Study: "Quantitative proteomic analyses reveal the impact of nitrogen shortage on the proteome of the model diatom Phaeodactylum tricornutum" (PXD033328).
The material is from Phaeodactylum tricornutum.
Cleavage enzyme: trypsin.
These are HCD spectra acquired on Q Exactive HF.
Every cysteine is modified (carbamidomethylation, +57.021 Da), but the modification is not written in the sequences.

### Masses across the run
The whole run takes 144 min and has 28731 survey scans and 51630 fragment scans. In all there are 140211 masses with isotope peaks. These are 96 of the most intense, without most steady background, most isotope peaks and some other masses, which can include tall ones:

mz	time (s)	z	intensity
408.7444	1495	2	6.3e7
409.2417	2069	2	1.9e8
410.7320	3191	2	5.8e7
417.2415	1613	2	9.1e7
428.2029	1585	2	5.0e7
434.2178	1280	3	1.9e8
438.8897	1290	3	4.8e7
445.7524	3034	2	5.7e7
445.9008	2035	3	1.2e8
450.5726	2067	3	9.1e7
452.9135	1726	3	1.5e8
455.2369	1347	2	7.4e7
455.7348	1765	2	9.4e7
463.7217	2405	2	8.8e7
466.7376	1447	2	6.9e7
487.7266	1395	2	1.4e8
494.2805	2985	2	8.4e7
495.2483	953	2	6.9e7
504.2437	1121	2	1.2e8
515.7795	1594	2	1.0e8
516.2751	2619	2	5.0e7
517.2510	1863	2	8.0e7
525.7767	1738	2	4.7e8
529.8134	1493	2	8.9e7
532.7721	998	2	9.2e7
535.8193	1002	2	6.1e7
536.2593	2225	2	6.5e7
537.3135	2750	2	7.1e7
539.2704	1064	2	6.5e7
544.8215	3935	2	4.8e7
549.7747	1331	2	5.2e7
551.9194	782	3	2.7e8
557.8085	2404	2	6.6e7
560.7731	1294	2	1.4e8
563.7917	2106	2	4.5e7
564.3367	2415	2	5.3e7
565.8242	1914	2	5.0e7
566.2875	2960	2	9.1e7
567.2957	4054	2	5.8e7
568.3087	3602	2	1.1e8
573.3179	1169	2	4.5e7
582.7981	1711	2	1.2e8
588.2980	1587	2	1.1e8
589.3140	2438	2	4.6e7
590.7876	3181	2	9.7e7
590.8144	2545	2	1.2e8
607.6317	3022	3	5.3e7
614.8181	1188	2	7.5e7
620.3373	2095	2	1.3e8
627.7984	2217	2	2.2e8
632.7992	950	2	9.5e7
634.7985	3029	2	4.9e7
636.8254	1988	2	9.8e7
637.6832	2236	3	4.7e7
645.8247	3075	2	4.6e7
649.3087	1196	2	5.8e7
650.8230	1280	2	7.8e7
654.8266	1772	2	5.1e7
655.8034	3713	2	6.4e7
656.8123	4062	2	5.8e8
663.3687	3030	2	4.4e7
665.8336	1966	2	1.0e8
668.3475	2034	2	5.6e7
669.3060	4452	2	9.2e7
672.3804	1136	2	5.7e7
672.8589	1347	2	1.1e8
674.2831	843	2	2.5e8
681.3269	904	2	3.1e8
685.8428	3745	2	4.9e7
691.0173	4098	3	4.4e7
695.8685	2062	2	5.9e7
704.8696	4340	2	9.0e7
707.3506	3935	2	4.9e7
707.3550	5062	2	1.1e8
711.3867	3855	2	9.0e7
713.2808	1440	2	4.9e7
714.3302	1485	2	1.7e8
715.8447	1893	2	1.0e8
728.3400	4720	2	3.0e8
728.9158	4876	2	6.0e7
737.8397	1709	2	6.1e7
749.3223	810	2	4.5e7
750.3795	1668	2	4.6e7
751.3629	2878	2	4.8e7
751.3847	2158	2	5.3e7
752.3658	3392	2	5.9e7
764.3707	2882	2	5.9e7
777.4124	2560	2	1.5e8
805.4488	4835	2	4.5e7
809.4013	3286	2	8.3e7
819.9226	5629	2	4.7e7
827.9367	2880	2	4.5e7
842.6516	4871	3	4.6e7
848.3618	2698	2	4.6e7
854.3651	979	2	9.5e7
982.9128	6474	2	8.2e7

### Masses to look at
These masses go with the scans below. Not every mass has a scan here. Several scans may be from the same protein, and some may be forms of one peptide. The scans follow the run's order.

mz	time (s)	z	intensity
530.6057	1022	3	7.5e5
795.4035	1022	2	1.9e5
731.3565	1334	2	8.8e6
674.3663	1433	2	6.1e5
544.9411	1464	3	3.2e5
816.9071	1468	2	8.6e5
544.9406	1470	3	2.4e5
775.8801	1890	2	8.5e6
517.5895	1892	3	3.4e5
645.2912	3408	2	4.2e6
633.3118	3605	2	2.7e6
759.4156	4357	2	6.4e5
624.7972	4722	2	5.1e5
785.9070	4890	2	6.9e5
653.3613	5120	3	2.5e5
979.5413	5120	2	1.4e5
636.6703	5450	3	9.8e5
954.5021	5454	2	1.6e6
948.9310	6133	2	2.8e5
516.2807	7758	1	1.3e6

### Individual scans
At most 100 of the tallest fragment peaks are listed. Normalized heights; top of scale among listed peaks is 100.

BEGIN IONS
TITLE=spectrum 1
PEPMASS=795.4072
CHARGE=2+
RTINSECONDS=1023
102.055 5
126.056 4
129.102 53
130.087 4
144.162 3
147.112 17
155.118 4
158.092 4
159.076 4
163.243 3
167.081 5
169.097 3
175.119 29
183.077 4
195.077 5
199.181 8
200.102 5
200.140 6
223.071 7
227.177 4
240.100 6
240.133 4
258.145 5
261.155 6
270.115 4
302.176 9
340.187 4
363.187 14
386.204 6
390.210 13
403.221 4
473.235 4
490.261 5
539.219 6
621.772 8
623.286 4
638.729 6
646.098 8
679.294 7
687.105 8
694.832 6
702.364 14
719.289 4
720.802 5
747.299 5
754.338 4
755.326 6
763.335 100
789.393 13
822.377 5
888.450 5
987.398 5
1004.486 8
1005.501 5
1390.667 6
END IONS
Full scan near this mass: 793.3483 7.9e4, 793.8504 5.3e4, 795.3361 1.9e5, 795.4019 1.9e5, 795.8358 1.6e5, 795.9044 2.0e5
Annotation: {"147.112": "y1+ +K", "363.187": "y3+ +SE", "702.364": "y6+ +PIE", "789.393": "y7+ +S", "1004.486": "y9+ +SQ", "1390.667": "y13+", "200.140": "b2+ +KA", "386.204": "b4+ +AD", "473.235": "b5+ +S", "888.450": "b9+", "129.102": "y1-H2O+", "130.087": "y1-NH3+", "258.145": "y2-H2O+", "340.187": "int. PIE", "102.055": "immonium E"}
Interpretation: KAADSISQSPIESEK
Match probability: 0.99
Protein: Uncharacterized protein (PHATR_46709, B5Y3J3)

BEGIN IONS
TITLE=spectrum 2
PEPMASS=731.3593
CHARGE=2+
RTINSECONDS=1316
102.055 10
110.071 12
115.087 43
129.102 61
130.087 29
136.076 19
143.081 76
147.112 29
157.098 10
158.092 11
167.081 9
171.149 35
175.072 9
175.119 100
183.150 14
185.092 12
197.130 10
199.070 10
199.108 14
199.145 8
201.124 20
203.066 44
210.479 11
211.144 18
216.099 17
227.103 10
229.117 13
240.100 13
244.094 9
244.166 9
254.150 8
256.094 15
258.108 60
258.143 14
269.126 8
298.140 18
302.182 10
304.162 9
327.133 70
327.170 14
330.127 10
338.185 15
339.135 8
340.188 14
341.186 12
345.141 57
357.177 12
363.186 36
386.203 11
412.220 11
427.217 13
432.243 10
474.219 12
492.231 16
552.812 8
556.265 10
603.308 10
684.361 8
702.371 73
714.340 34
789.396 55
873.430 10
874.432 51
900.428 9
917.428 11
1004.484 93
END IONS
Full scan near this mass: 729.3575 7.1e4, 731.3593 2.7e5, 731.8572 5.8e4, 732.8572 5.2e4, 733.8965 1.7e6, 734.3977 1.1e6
Compared with scan 1, this peptide measures about 128.10 Da lighter. Shared peaks include that scan's y1+, y3+, y6+, y7+ and y9+. Moved by the same mass: scan 1's b4+ to 258.108 (b3+ here), b5+ to 345.141 (b4+ here).
Annotation: {"147.112": "y1+ +K", "363.186": "y3+ +SE", "492.231": "y4+ +E", "702.371": "y6+ +PI", "789.396": "y7+ +S", "1004.484": "y9+ +SQ", "143.081": "b2+ +AA", "258.108": "b3+ +D", "345.141": "b4+ +S", "129.102": "y1-H2O+", "130.087": "y1-NH3+", "258.143": "y2-H2O+", "474.219": "y4-H2O+", "684.361": "y6-H2O+", "386.203": "y7-H2O++", "900.428": "y8-NH3+", "240.100": "b3-H2O+", "327.133": "b4-H2O+", "115.087": "a2+", "157.098": "int. SP-CO", "167.081": "int. SP-H2O", "175.072": "int. DS-CO", "183.150": "int. PI-CO", "185.092": "int. SP", "201.124": "int. SI", "203.066": "int. DS", "211.144": "int. PI", "216.099": "int. SQ", "340.188": "int. PIE", "427.217": "int. SPIE", "556.265": "int. PIESE", "102.055": "immonium E"}
Interpretation: AADSISQSPIESEK
Match probability: 0.99
Protein: Uncharacterized protein (PHATR_46709, B5Y3J3)

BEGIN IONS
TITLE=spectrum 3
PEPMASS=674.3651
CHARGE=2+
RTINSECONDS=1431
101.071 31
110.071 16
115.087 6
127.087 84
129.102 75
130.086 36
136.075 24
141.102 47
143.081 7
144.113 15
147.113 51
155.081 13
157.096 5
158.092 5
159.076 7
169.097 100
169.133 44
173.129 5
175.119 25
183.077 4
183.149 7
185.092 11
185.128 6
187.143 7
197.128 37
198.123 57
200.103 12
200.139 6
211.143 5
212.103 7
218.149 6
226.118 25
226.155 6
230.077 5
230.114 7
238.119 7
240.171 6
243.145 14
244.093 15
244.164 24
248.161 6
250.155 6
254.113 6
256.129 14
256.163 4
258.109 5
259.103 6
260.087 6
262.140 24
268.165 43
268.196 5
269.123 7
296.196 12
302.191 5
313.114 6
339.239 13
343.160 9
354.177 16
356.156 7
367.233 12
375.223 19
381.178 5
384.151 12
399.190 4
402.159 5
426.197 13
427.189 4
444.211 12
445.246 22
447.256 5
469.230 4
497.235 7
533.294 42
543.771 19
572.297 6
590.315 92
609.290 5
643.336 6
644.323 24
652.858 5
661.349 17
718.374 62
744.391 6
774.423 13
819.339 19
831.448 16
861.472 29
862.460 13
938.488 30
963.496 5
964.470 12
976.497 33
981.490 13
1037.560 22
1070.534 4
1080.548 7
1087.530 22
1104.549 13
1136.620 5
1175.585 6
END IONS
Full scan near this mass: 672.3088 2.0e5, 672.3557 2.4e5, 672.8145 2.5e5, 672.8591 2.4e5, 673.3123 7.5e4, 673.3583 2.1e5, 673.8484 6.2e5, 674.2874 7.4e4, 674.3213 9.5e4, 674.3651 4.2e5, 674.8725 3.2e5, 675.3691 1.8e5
Annotation: {"147.113": "y1+ +K", "248.161": "y2+ +T", "590.315": "y6+", "981.490": "y9+ +GYK(carb)", "169.097": "b2+ +AP", "268.165": "b3+ +V", "367.233": "b4+ +V", "129.102": "y1-H2O+", "130.086": "y1-NH3+", "572.297": "y6-H2O+", "744.391": "y7-NH3+", "963.496": "y9-H2O+", "964.470": "y9-NH3+", "250.155": "b3-H2O+", "141.102": "a2+", "240.171": "a3+", "339.239": "a4+", "256.163": "int. VVG", "296.196": "int. PVV", "343.160": "int. PSSA", "444.211": "int. PSSAT", "136.075": "immonium Y"}
Interpretation: APVVGYK(carb)PSSATK
Match probability: 0.90
Protein: Uncharacterized protein (PHATR_46709, B5Y3J3)

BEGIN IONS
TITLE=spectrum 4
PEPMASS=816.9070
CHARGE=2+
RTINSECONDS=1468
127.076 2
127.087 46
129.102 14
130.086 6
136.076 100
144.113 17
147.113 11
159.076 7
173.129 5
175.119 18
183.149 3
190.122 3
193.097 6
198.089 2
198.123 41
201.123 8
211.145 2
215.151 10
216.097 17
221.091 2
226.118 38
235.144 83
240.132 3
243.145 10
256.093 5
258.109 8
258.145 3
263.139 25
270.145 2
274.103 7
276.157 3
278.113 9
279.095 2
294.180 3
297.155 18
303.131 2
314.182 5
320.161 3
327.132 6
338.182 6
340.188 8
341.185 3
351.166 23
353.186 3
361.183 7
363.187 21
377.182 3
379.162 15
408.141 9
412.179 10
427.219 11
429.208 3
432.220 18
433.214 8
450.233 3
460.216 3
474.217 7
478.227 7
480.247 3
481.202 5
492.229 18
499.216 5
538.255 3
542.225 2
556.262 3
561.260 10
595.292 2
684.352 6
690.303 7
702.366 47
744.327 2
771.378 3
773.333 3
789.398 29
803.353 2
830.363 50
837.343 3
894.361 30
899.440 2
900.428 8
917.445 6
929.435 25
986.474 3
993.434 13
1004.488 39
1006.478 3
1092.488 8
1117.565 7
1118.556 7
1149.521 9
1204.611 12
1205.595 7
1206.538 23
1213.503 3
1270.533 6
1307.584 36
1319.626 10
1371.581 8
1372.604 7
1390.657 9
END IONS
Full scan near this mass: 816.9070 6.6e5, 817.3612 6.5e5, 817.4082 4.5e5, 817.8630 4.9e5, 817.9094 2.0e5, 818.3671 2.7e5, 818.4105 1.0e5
Relative to scan 1, this peptide measures about 43.00 Da heavier. Recurring here: that scan's y1+, y3+, y6+, y7+, y9+ and y13+. Moved by the same mass: scan 1's b2+ to 243.145, b4+ to 429.208.
Annotation: {"147.113": "y1+ +K", "276.157": "y2+ +E", "363.187": "y3+ +S", "492.229": "y4+ +E", "702.366": "y6+ +PI", "789.398": "y7+ +S", "1004.488": "y9+ +SQ", "1117.565": "y10+ +I", "1204.611": "y11+ +S", "1319.626": "y12+ +D", "1390.657": "y13+ +A", "243.145": "b2+ +K(carb)A", "314.182": "b3+ +A", "429.208": "b4+ +D", "129.102": "y1-H2O+", "130.086": "y1-NH3+", "258.145": "y2-H2O+", "474.217": "y4-H2O+", "684.352": "y6-H2O+", "899.440": "y8-H2O+", "900.428": "y8-NH3+", "986.474": "y9-H2O+", "226.118": "b2-NH3+", "297.155": "b3-NH3+", "412.179": "b4-NH3+", "499.216": "b5-NH3+", "144.113": "a1+", "215.151": "a2+", "256.093": "int. ADS-H2O", "258.109": "int. AAD", "274.103": "int. ADS", "303.131": "int. SQS", "340.188": "int. PIE", "427.219": "int. SPIE", "556.262": "int. PIESE"}
Interpretation: K(carb)AADSISQSPIESEK
Match probability: 0.90
Protein: Uncharacterized protein (PHATR_46709, B5Y3J3)

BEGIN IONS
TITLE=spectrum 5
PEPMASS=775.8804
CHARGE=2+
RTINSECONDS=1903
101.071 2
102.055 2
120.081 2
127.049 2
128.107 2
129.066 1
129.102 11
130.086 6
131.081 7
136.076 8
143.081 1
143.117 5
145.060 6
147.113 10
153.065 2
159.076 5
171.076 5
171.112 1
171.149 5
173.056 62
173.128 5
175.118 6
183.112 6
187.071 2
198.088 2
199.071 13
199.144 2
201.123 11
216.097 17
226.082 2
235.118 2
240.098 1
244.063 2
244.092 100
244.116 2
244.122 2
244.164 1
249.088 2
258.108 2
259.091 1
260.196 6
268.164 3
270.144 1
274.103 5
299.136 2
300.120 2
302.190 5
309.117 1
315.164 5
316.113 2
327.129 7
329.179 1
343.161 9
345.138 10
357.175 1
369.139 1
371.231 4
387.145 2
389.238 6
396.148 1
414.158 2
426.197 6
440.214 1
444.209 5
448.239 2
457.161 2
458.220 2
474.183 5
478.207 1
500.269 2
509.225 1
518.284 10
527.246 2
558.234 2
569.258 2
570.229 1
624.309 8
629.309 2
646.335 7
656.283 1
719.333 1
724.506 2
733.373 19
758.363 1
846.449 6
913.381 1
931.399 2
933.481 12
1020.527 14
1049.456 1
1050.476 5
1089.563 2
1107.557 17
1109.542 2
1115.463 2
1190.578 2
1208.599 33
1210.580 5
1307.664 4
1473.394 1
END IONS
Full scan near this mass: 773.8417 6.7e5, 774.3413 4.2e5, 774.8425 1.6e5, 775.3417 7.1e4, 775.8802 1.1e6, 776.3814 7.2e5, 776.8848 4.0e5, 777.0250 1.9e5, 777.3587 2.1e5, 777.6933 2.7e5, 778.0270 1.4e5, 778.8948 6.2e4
Annotation: {"147.113": "y1+ +K", "260.196": "y2+ +L", "389.238": "y3+ +E", "518.284": "y4+ +E", "646.335": "y5+ +Q", "733.373": "y6+ +S", "846.449": "y7+ +L", "933.481": "y8+ +S", "1020.527": "y9+ +S", "1107.557": "y10+ +S", "1208.599": "y11+ +T", "1307.664": "y12+ +V", "173.056": "b2+ +DG", "244.092": "b3+ +A", "343.161": "b4+ +V", "444.209": "b5+ +T", "129.102": "y1-H2O+", "130.086": "y1-NH3+", "371.231": "y3-H2O+", "500.269": "y4-H2O+", "629.309": "y5-NH3+", "1190.578": "y11-H2O+", "226.082": "b3-H2O+", "426.197": "b5-H2O+", "145.060": "a2+", "216.097": "a3+", "315.164": "a4+", "129.066": "int. GA", "143.117": "int. AV-CO", "171.112": "int. AV", "173.128": "int. VT-CO", "183.112": "int. VT-H2O", "201.123": "int. VT", "240.098": "int. QE-H2O", "258.108": "int. QE", "259.091": "int. EE", "327.129": "int. SQE-H2O", "329.179": "int. LSQ", "345.138": "int. SQE", "458.220": "int. LSQE", "474.183": "int. SQEE", "101.071": "immonium Q", "102.055": "immonium E"}
Interpretation: DGAVTSSSLSQEELK
Match probability: 0.99
Protein: Uncharacterized protein (PHATR_46709, B5Y3J3)

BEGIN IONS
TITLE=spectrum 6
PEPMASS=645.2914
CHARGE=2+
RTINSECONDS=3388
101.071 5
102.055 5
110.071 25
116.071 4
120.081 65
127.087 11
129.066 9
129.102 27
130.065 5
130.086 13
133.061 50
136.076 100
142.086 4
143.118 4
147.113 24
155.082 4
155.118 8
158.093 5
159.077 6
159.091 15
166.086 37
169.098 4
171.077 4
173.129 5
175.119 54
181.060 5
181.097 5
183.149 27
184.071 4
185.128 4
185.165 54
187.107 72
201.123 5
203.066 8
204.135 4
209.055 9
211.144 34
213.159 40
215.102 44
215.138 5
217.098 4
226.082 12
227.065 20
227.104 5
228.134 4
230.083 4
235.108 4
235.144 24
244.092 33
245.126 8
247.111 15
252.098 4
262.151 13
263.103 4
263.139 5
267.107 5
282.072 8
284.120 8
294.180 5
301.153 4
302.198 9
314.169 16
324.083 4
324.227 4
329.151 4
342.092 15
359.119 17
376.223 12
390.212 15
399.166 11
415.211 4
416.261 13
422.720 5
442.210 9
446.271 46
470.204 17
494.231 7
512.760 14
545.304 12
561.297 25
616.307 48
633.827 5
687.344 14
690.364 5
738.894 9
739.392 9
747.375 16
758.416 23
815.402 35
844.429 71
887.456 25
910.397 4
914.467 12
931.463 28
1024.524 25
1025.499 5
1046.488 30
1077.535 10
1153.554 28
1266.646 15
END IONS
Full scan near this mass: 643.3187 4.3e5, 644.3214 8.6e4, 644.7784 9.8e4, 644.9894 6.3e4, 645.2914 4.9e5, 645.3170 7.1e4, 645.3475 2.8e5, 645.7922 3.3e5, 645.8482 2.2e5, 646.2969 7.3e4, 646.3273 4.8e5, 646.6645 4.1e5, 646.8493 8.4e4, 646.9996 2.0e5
Annotation: {"175.119": "y1+ +R", "262.151": "y2+ +S", "446.271": "y4+ +AI", "561.297": "y5+ +D", "747.375": "y6+ +W", "844.429": "y7+ +P", "422.720": "y7++", "931.463": "y8+ +S", "1046.488": "y9+ +D", "244.092": "b2+ +DQ", "359.119": "b3+ +D", "158.093": "y1-NH3+", "245.126": "y2-NH3+", "226.082": "b2-H2O+", "227.065": "b2-NH3+", "342.092": "b3-NH3+", "399.166": "int. PWD", "470.204": "int. PWDA", "101.071": "immonium Q", "159.091": "immonium W"}
Interpretation: DQDSPWDAISR
Match probability: 0.99
Protein: Uncharacterized protein (PHATR_46709, B5Y3J3)

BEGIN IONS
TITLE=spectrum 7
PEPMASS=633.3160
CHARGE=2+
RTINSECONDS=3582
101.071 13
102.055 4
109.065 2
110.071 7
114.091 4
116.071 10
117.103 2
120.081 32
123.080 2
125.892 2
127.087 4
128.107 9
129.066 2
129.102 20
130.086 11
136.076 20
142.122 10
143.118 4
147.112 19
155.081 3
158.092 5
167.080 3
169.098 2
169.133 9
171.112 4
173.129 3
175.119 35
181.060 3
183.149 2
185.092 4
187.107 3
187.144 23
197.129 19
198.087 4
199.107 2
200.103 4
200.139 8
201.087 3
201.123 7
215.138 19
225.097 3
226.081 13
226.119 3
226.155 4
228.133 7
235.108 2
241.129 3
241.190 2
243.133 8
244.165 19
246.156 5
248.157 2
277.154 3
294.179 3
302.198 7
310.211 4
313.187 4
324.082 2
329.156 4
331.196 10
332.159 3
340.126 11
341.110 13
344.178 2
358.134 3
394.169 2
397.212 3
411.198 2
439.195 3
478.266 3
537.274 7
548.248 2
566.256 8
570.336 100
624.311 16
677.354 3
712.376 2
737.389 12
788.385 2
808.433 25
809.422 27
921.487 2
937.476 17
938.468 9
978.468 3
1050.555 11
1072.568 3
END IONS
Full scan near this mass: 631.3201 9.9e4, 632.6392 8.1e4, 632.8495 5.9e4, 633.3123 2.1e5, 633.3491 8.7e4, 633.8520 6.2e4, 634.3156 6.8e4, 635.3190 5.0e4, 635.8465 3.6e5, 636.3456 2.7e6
Annotation: {"147.112": "y1+ +K", "244.165": "y2+ +P", "331.196": "y3+ +S", "478.266": "y4+ +F", "712.376": "y6+ +SF", "809.422": "y7+ +P", "358.134": "b3+ +QND", "129.102": "y1-H2O+", "130.086": "y1-NH3+", "226.155": "y2-H2O+", "313.187": "y3-H2O+", "225.097": "b2-H2O+", "226.081": "b2-NH3+", "340.126": "b3-H2O+", "341.110": "b3-NH3+", "439.195": "b4-H2O+", "101.071": "a1+", "624.311": "p-H2O++", "332.159": "int. PSF", "566.256": "int. PSFFS", "120.081": "immonium F"}
Interpretation: QNDVPSFFSPK
Match probability: 0.90
Protein: Uncharacterized protein (PHATR_46709, B5Y3J3)

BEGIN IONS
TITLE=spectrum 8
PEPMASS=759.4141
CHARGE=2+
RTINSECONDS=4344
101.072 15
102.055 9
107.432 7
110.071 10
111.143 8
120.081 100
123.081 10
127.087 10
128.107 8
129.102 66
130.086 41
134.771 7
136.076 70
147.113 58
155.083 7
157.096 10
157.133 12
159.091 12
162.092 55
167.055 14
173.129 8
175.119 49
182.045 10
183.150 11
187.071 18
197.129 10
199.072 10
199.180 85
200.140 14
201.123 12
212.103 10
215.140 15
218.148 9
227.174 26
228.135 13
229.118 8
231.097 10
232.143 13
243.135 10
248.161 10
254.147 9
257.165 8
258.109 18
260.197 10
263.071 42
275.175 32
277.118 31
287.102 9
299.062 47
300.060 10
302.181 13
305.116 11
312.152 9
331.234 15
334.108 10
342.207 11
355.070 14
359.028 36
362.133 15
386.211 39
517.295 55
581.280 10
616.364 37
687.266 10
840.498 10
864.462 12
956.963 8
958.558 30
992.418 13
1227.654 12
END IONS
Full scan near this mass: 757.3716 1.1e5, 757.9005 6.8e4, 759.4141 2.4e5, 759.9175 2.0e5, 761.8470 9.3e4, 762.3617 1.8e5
Annotation: {"147.113": "y1+ +K", "260.197": "y2+ +L", "331.234": "y3+ +A", "517.295": "y5+ +GE", "616.364": "y6+ +V", "958.558": "y9+ +TQI", "227.174": "b2+ +II", "342.207": "b3+ +D", "129.102": "y1-H2O+", "130.086": "y1-NH3+", "840.498": "y8-NH3+", "1227.654": "y12-CH4SO+", "199.180": "a2+", "258.109": "int. GEA", "334.108": "int. DM(ox)A", "101.072": "immonium Q", "102.055": "immonium E"}
Interpretation: IIDM(ox)ATQIVGEALK
Match probability: 0.95
Protein: Uncharacterized protein (PHATR_46709, B5Y3J3)

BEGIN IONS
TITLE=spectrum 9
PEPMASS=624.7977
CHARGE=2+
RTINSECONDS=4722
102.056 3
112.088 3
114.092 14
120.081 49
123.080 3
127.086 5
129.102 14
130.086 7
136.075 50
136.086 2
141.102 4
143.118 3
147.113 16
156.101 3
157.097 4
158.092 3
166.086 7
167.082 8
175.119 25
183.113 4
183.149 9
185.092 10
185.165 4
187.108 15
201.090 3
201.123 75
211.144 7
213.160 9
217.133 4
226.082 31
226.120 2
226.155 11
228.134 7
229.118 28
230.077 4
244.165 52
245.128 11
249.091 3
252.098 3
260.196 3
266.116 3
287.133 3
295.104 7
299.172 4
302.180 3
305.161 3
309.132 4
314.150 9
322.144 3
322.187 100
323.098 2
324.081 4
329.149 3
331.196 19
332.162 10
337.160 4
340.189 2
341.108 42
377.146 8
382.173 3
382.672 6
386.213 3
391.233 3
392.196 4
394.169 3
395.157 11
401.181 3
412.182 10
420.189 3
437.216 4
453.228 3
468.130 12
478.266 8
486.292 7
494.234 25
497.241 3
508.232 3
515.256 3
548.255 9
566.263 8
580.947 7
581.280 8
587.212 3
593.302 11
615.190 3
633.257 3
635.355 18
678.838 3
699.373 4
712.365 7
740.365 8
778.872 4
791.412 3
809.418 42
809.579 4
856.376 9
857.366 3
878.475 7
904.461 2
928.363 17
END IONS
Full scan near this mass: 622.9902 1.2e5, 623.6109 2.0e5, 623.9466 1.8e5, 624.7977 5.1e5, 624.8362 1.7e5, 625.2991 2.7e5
Compared with scan 7, this peptide measures about 17.04 Da lighter. Recurring here: that scan's y1+, y2+, y3+, y4+, y6+ and y7+.
Annotation: {"147.113": "y1+ +K", "244.165": "y2+ +P", "331.196": "y3+ +S", "478.266": "y4+ +F", "712.365": "y6+ +SF", "809.418": "y7+ +P", "226.082": "b2+ +(pyro)-QN", "341.108": "b3+ +D", "129.102": "y1-H2O+", "130.086": "y1-NH3+", "226.155": "y2-H2O+", "791.412": "y7-H2O+", "323.098": "b3-H2O+", "324.081": "b3-NH3+", "314.150": "int. PSF-H2O", "332.162": "int. PSF", "382.173": "int. SFF", "566.263": "int. PSFFS", "120.081": "immonium F"}
Interpretation: (pyro)-QNDVPSFFSPK
Match probability: 0.99
Protein: Uncharacterized protein (PHATR_46709, B5Y3J3)

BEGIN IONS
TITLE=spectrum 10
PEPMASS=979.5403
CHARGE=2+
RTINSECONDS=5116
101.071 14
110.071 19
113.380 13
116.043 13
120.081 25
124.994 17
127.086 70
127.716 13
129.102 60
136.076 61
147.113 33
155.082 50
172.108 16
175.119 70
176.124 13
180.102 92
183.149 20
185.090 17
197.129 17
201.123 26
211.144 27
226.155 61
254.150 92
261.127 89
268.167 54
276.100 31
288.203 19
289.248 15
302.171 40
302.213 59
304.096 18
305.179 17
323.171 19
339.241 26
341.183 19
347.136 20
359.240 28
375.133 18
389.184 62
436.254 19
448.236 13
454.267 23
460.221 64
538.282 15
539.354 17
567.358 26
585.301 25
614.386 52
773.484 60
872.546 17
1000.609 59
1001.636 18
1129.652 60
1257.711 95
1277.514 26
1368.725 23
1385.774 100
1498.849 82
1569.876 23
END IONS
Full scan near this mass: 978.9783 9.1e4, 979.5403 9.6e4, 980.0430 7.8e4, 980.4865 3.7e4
Annotation: {"175.119": "y1+ +R", "288.203": "y2+ +L", "359.240": "y3+ +A", "773.484": "y7+", "872.546": "y8+ +V", "1000.609": "y9+ +Q", "1129.652": "y10+ +E", "1257.711": "y11+ +Q", "1385.774": "y12+ +Q", "1498.849": "y13+ +L", "1569.876": "y14+ +A", "261.127": "b2+ +IM(ox)", "389.184": "b3+ +Q", "460.221": "b4+ +A", "1368.725": "y12-NH3+", "197.129": "b2-CH4SO+", "302.171": "int. STL", "347.136": "int. M(ox)QA", "101.071": "immonium Q", "176.124": "y1+ 13C"}
Interpretation: IM(ox)QALQQEQVSTLLALR
Match probability: 0.99
Protein: Uncharacterized protein (PHATR_46709, B5Y3J3)

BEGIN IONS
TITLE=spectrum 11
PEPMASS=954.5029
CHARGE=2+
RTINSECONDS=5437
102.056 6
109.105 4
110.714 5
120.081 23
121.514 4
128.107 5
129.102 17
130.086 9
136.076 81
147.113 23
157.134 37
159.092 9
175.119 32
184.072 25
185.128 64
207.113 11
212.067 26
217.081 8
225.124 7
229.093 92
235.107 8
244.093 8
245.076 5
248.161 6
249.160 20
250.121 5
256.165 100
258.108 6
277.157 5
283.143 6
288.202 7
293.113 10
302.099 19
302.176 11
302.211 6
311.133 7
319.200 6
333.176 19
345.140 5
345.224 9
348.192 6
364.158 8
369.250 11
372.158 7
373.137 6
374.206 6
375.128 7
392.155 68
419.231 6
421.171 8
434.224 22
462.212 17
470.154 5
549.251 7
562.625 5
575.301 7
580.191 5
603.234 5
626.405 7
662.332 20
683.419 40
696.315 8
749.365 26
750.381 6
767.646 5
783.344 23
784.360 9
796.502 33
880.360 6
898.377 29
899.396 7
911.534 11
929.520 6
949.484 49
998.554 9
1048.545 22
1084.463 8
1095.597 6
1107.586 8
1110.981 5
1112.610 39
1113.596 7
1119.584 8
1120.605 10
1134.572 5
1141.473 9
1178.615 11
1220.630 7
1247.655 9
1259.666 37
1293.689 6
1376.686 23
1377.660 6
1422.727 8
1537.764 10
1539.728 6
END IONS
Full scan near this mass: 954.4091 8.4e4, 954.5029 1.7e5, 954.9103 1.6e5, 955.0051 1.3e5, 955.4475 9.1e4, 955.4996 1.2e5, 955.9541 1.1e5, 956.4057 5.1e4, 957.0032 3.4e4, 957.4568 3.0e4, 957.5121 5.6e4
Annotation: {"147.113": "y1+ +K", "333.176": "y3+ +GE", "462.212": "y4+ +E", "575.301": "y5+ +L", "662.332": "y6+ +S", "749.365": "y7+ +S", "949.484": "y9+ +SL", "1048.545": "y10+ +V", "1119.584": "y11+ +A", "1247.655": "y12+ +Q", "1376.686": "y13+ +E", "1539.728": "y14+ +Y", "185.128": "b2+ +AI", "256.165": "b3+ +A", "369.250": "b4+ +L", "129.102": "y1-H2O+", "130.086": "y1-NH3+", "157.134": "a2+", "348.192": "int. ALY", "421.171": "int. YEQ", "102.056": "immonium E", "136.076": "immonium Y"}
Interpretation: AIALYEQAVSLSSLEGEK
Match probability: 0.99
Protein: Uncharacterized protein (PHATR_46709, B5Y3J3)
Further peaks fit a co-eluting peptide: NNYIDFGWDSFDDATK, charge 2, m/z 954.41; its peaks: b2+ 229.093, y2+ 248.161, y3+ 319.200, b3+ 392.155, y4+ 434.224, y5+ 549.251, y6+ 696.315, y7+ 783.344, y8+ 898.377, y10+ 1141.473

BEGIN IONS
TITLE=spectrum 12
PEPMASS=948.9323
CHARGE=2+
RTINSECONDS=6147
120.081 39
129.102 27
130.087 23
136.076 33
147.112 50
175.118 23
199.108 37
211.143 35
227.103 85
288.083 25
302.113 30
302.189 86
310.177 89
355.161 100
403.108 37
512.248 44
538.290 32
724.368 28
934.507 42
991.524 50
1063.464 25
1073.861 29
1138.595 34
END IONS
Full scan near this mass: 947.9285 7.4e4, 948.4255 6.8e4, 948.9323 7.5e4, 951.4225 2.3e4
Annotation: {"147.112": "y1+ +K", "310.177": "y2+ +Y", "538.290": "y4+ +DI", "724.368": "y5+ +W", "934.507": "y7+ +PI", "991.524": "y8+ +G", "1138.595": "y9+ +F", "288.083": "b3+ +DGD", "403.108": "b4+ +D", "129.102": "y1-H2O+", "130.087": "y1-NH3+", "199.108": "int. PE-CO", "211.143": "int. PI", "227.103": "int. PE", "302.113": "int. WD", "355.161": "int. PEQ", "512.248": "int. PIWD", "120.081": "immonium F", "136.076": "immonium Y"}
Interpretation: DGDDPEQFGPIWDIYK via the M+2 peak
Match probability: 0.99
Protein: Uncharacterized protein (PHATR_46709, B5Y3J3)

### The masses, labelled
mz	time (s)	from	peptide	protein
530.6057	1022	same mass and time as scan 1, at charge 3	KAADSISQSPIESEK	Uncharacterized protein (B5Y3J3)
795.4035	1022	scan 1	KAADSISQSPIESEK	Uncharacterized protein (B5Y3J3)
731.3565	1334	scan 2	AADSISQSPIESEK	Uncharacterized protein (B5Y3J3)
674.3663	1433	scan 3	APVVGYK(carb)PSSATK	Uncharacterized protein (B5Y3J3)
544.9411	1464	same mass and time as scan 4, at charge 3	K(carb)AADSISQSPIESEK	Uncharacterized protein (B5Y3J3)
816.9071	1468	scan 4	K(carb)AADSISQSPIESEK	Uncharacterized protein (B5Y3J3)
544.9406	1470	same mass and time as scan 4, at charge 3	K(carb)AADSISQSPIESEK	Uncharacterized protein (B5Y3J3)
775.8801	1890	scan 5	DGAVTSSSLSQEELK	Uncharacterized protein (B5Y3J3)
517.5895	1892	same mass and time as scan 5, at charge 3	DGAVTSSSLSQEELK	Uncharacterized protein (B5Y3J3)
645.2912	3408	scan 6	DQDSPWDAISR	Uncharacterized protein (B5Y3J3)
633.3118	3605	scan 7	QNDVPSFFSPK	Uncharacterized protein (B5Y3J3)
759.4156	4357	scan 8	IIDM(ox)ATQIVGEALK	Uncharacterized protein (B5Y3J3)
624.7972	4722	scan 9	(pyro)-QNDVPSFFSPK	Uncharacterized protein (B5Y3J3)
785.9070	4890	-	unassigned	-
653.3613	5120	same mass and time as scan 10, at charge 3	IM(ox)QALQQEQVSTLLALR	Uncharacterized protein (B5Y3J3)
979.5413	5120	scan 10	IM(ox)QALQQEQVSTLLALR	Uncharacterized protein (B5Y3J3)
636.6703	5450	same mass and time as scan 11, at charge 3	AIALYEQAVSLSSLEGEK	Uncharacterized protein (B5Y3J3)
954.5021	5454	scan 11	AIALYEQAVSLSSLEGEK	Uncharacterized protein (B5Y3J3)
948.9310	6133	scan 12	DGDDPEQFGPIWDIYK via the M+2 peak	Uncharacterized protein (B5Y3J3)
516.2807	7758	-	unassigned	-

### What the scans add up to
- Scans 1, 2, 3, 4, 5, 6, 7, 8, 9, 10, 11 and 12: 10 peptides of Uncharacterized protein (PHATR_46709, B5Y3J3). These scans cover residues 113-130, 165-181, 191-205, 231-260, 275-298, 342-352 and 389-403 of its 948 residues.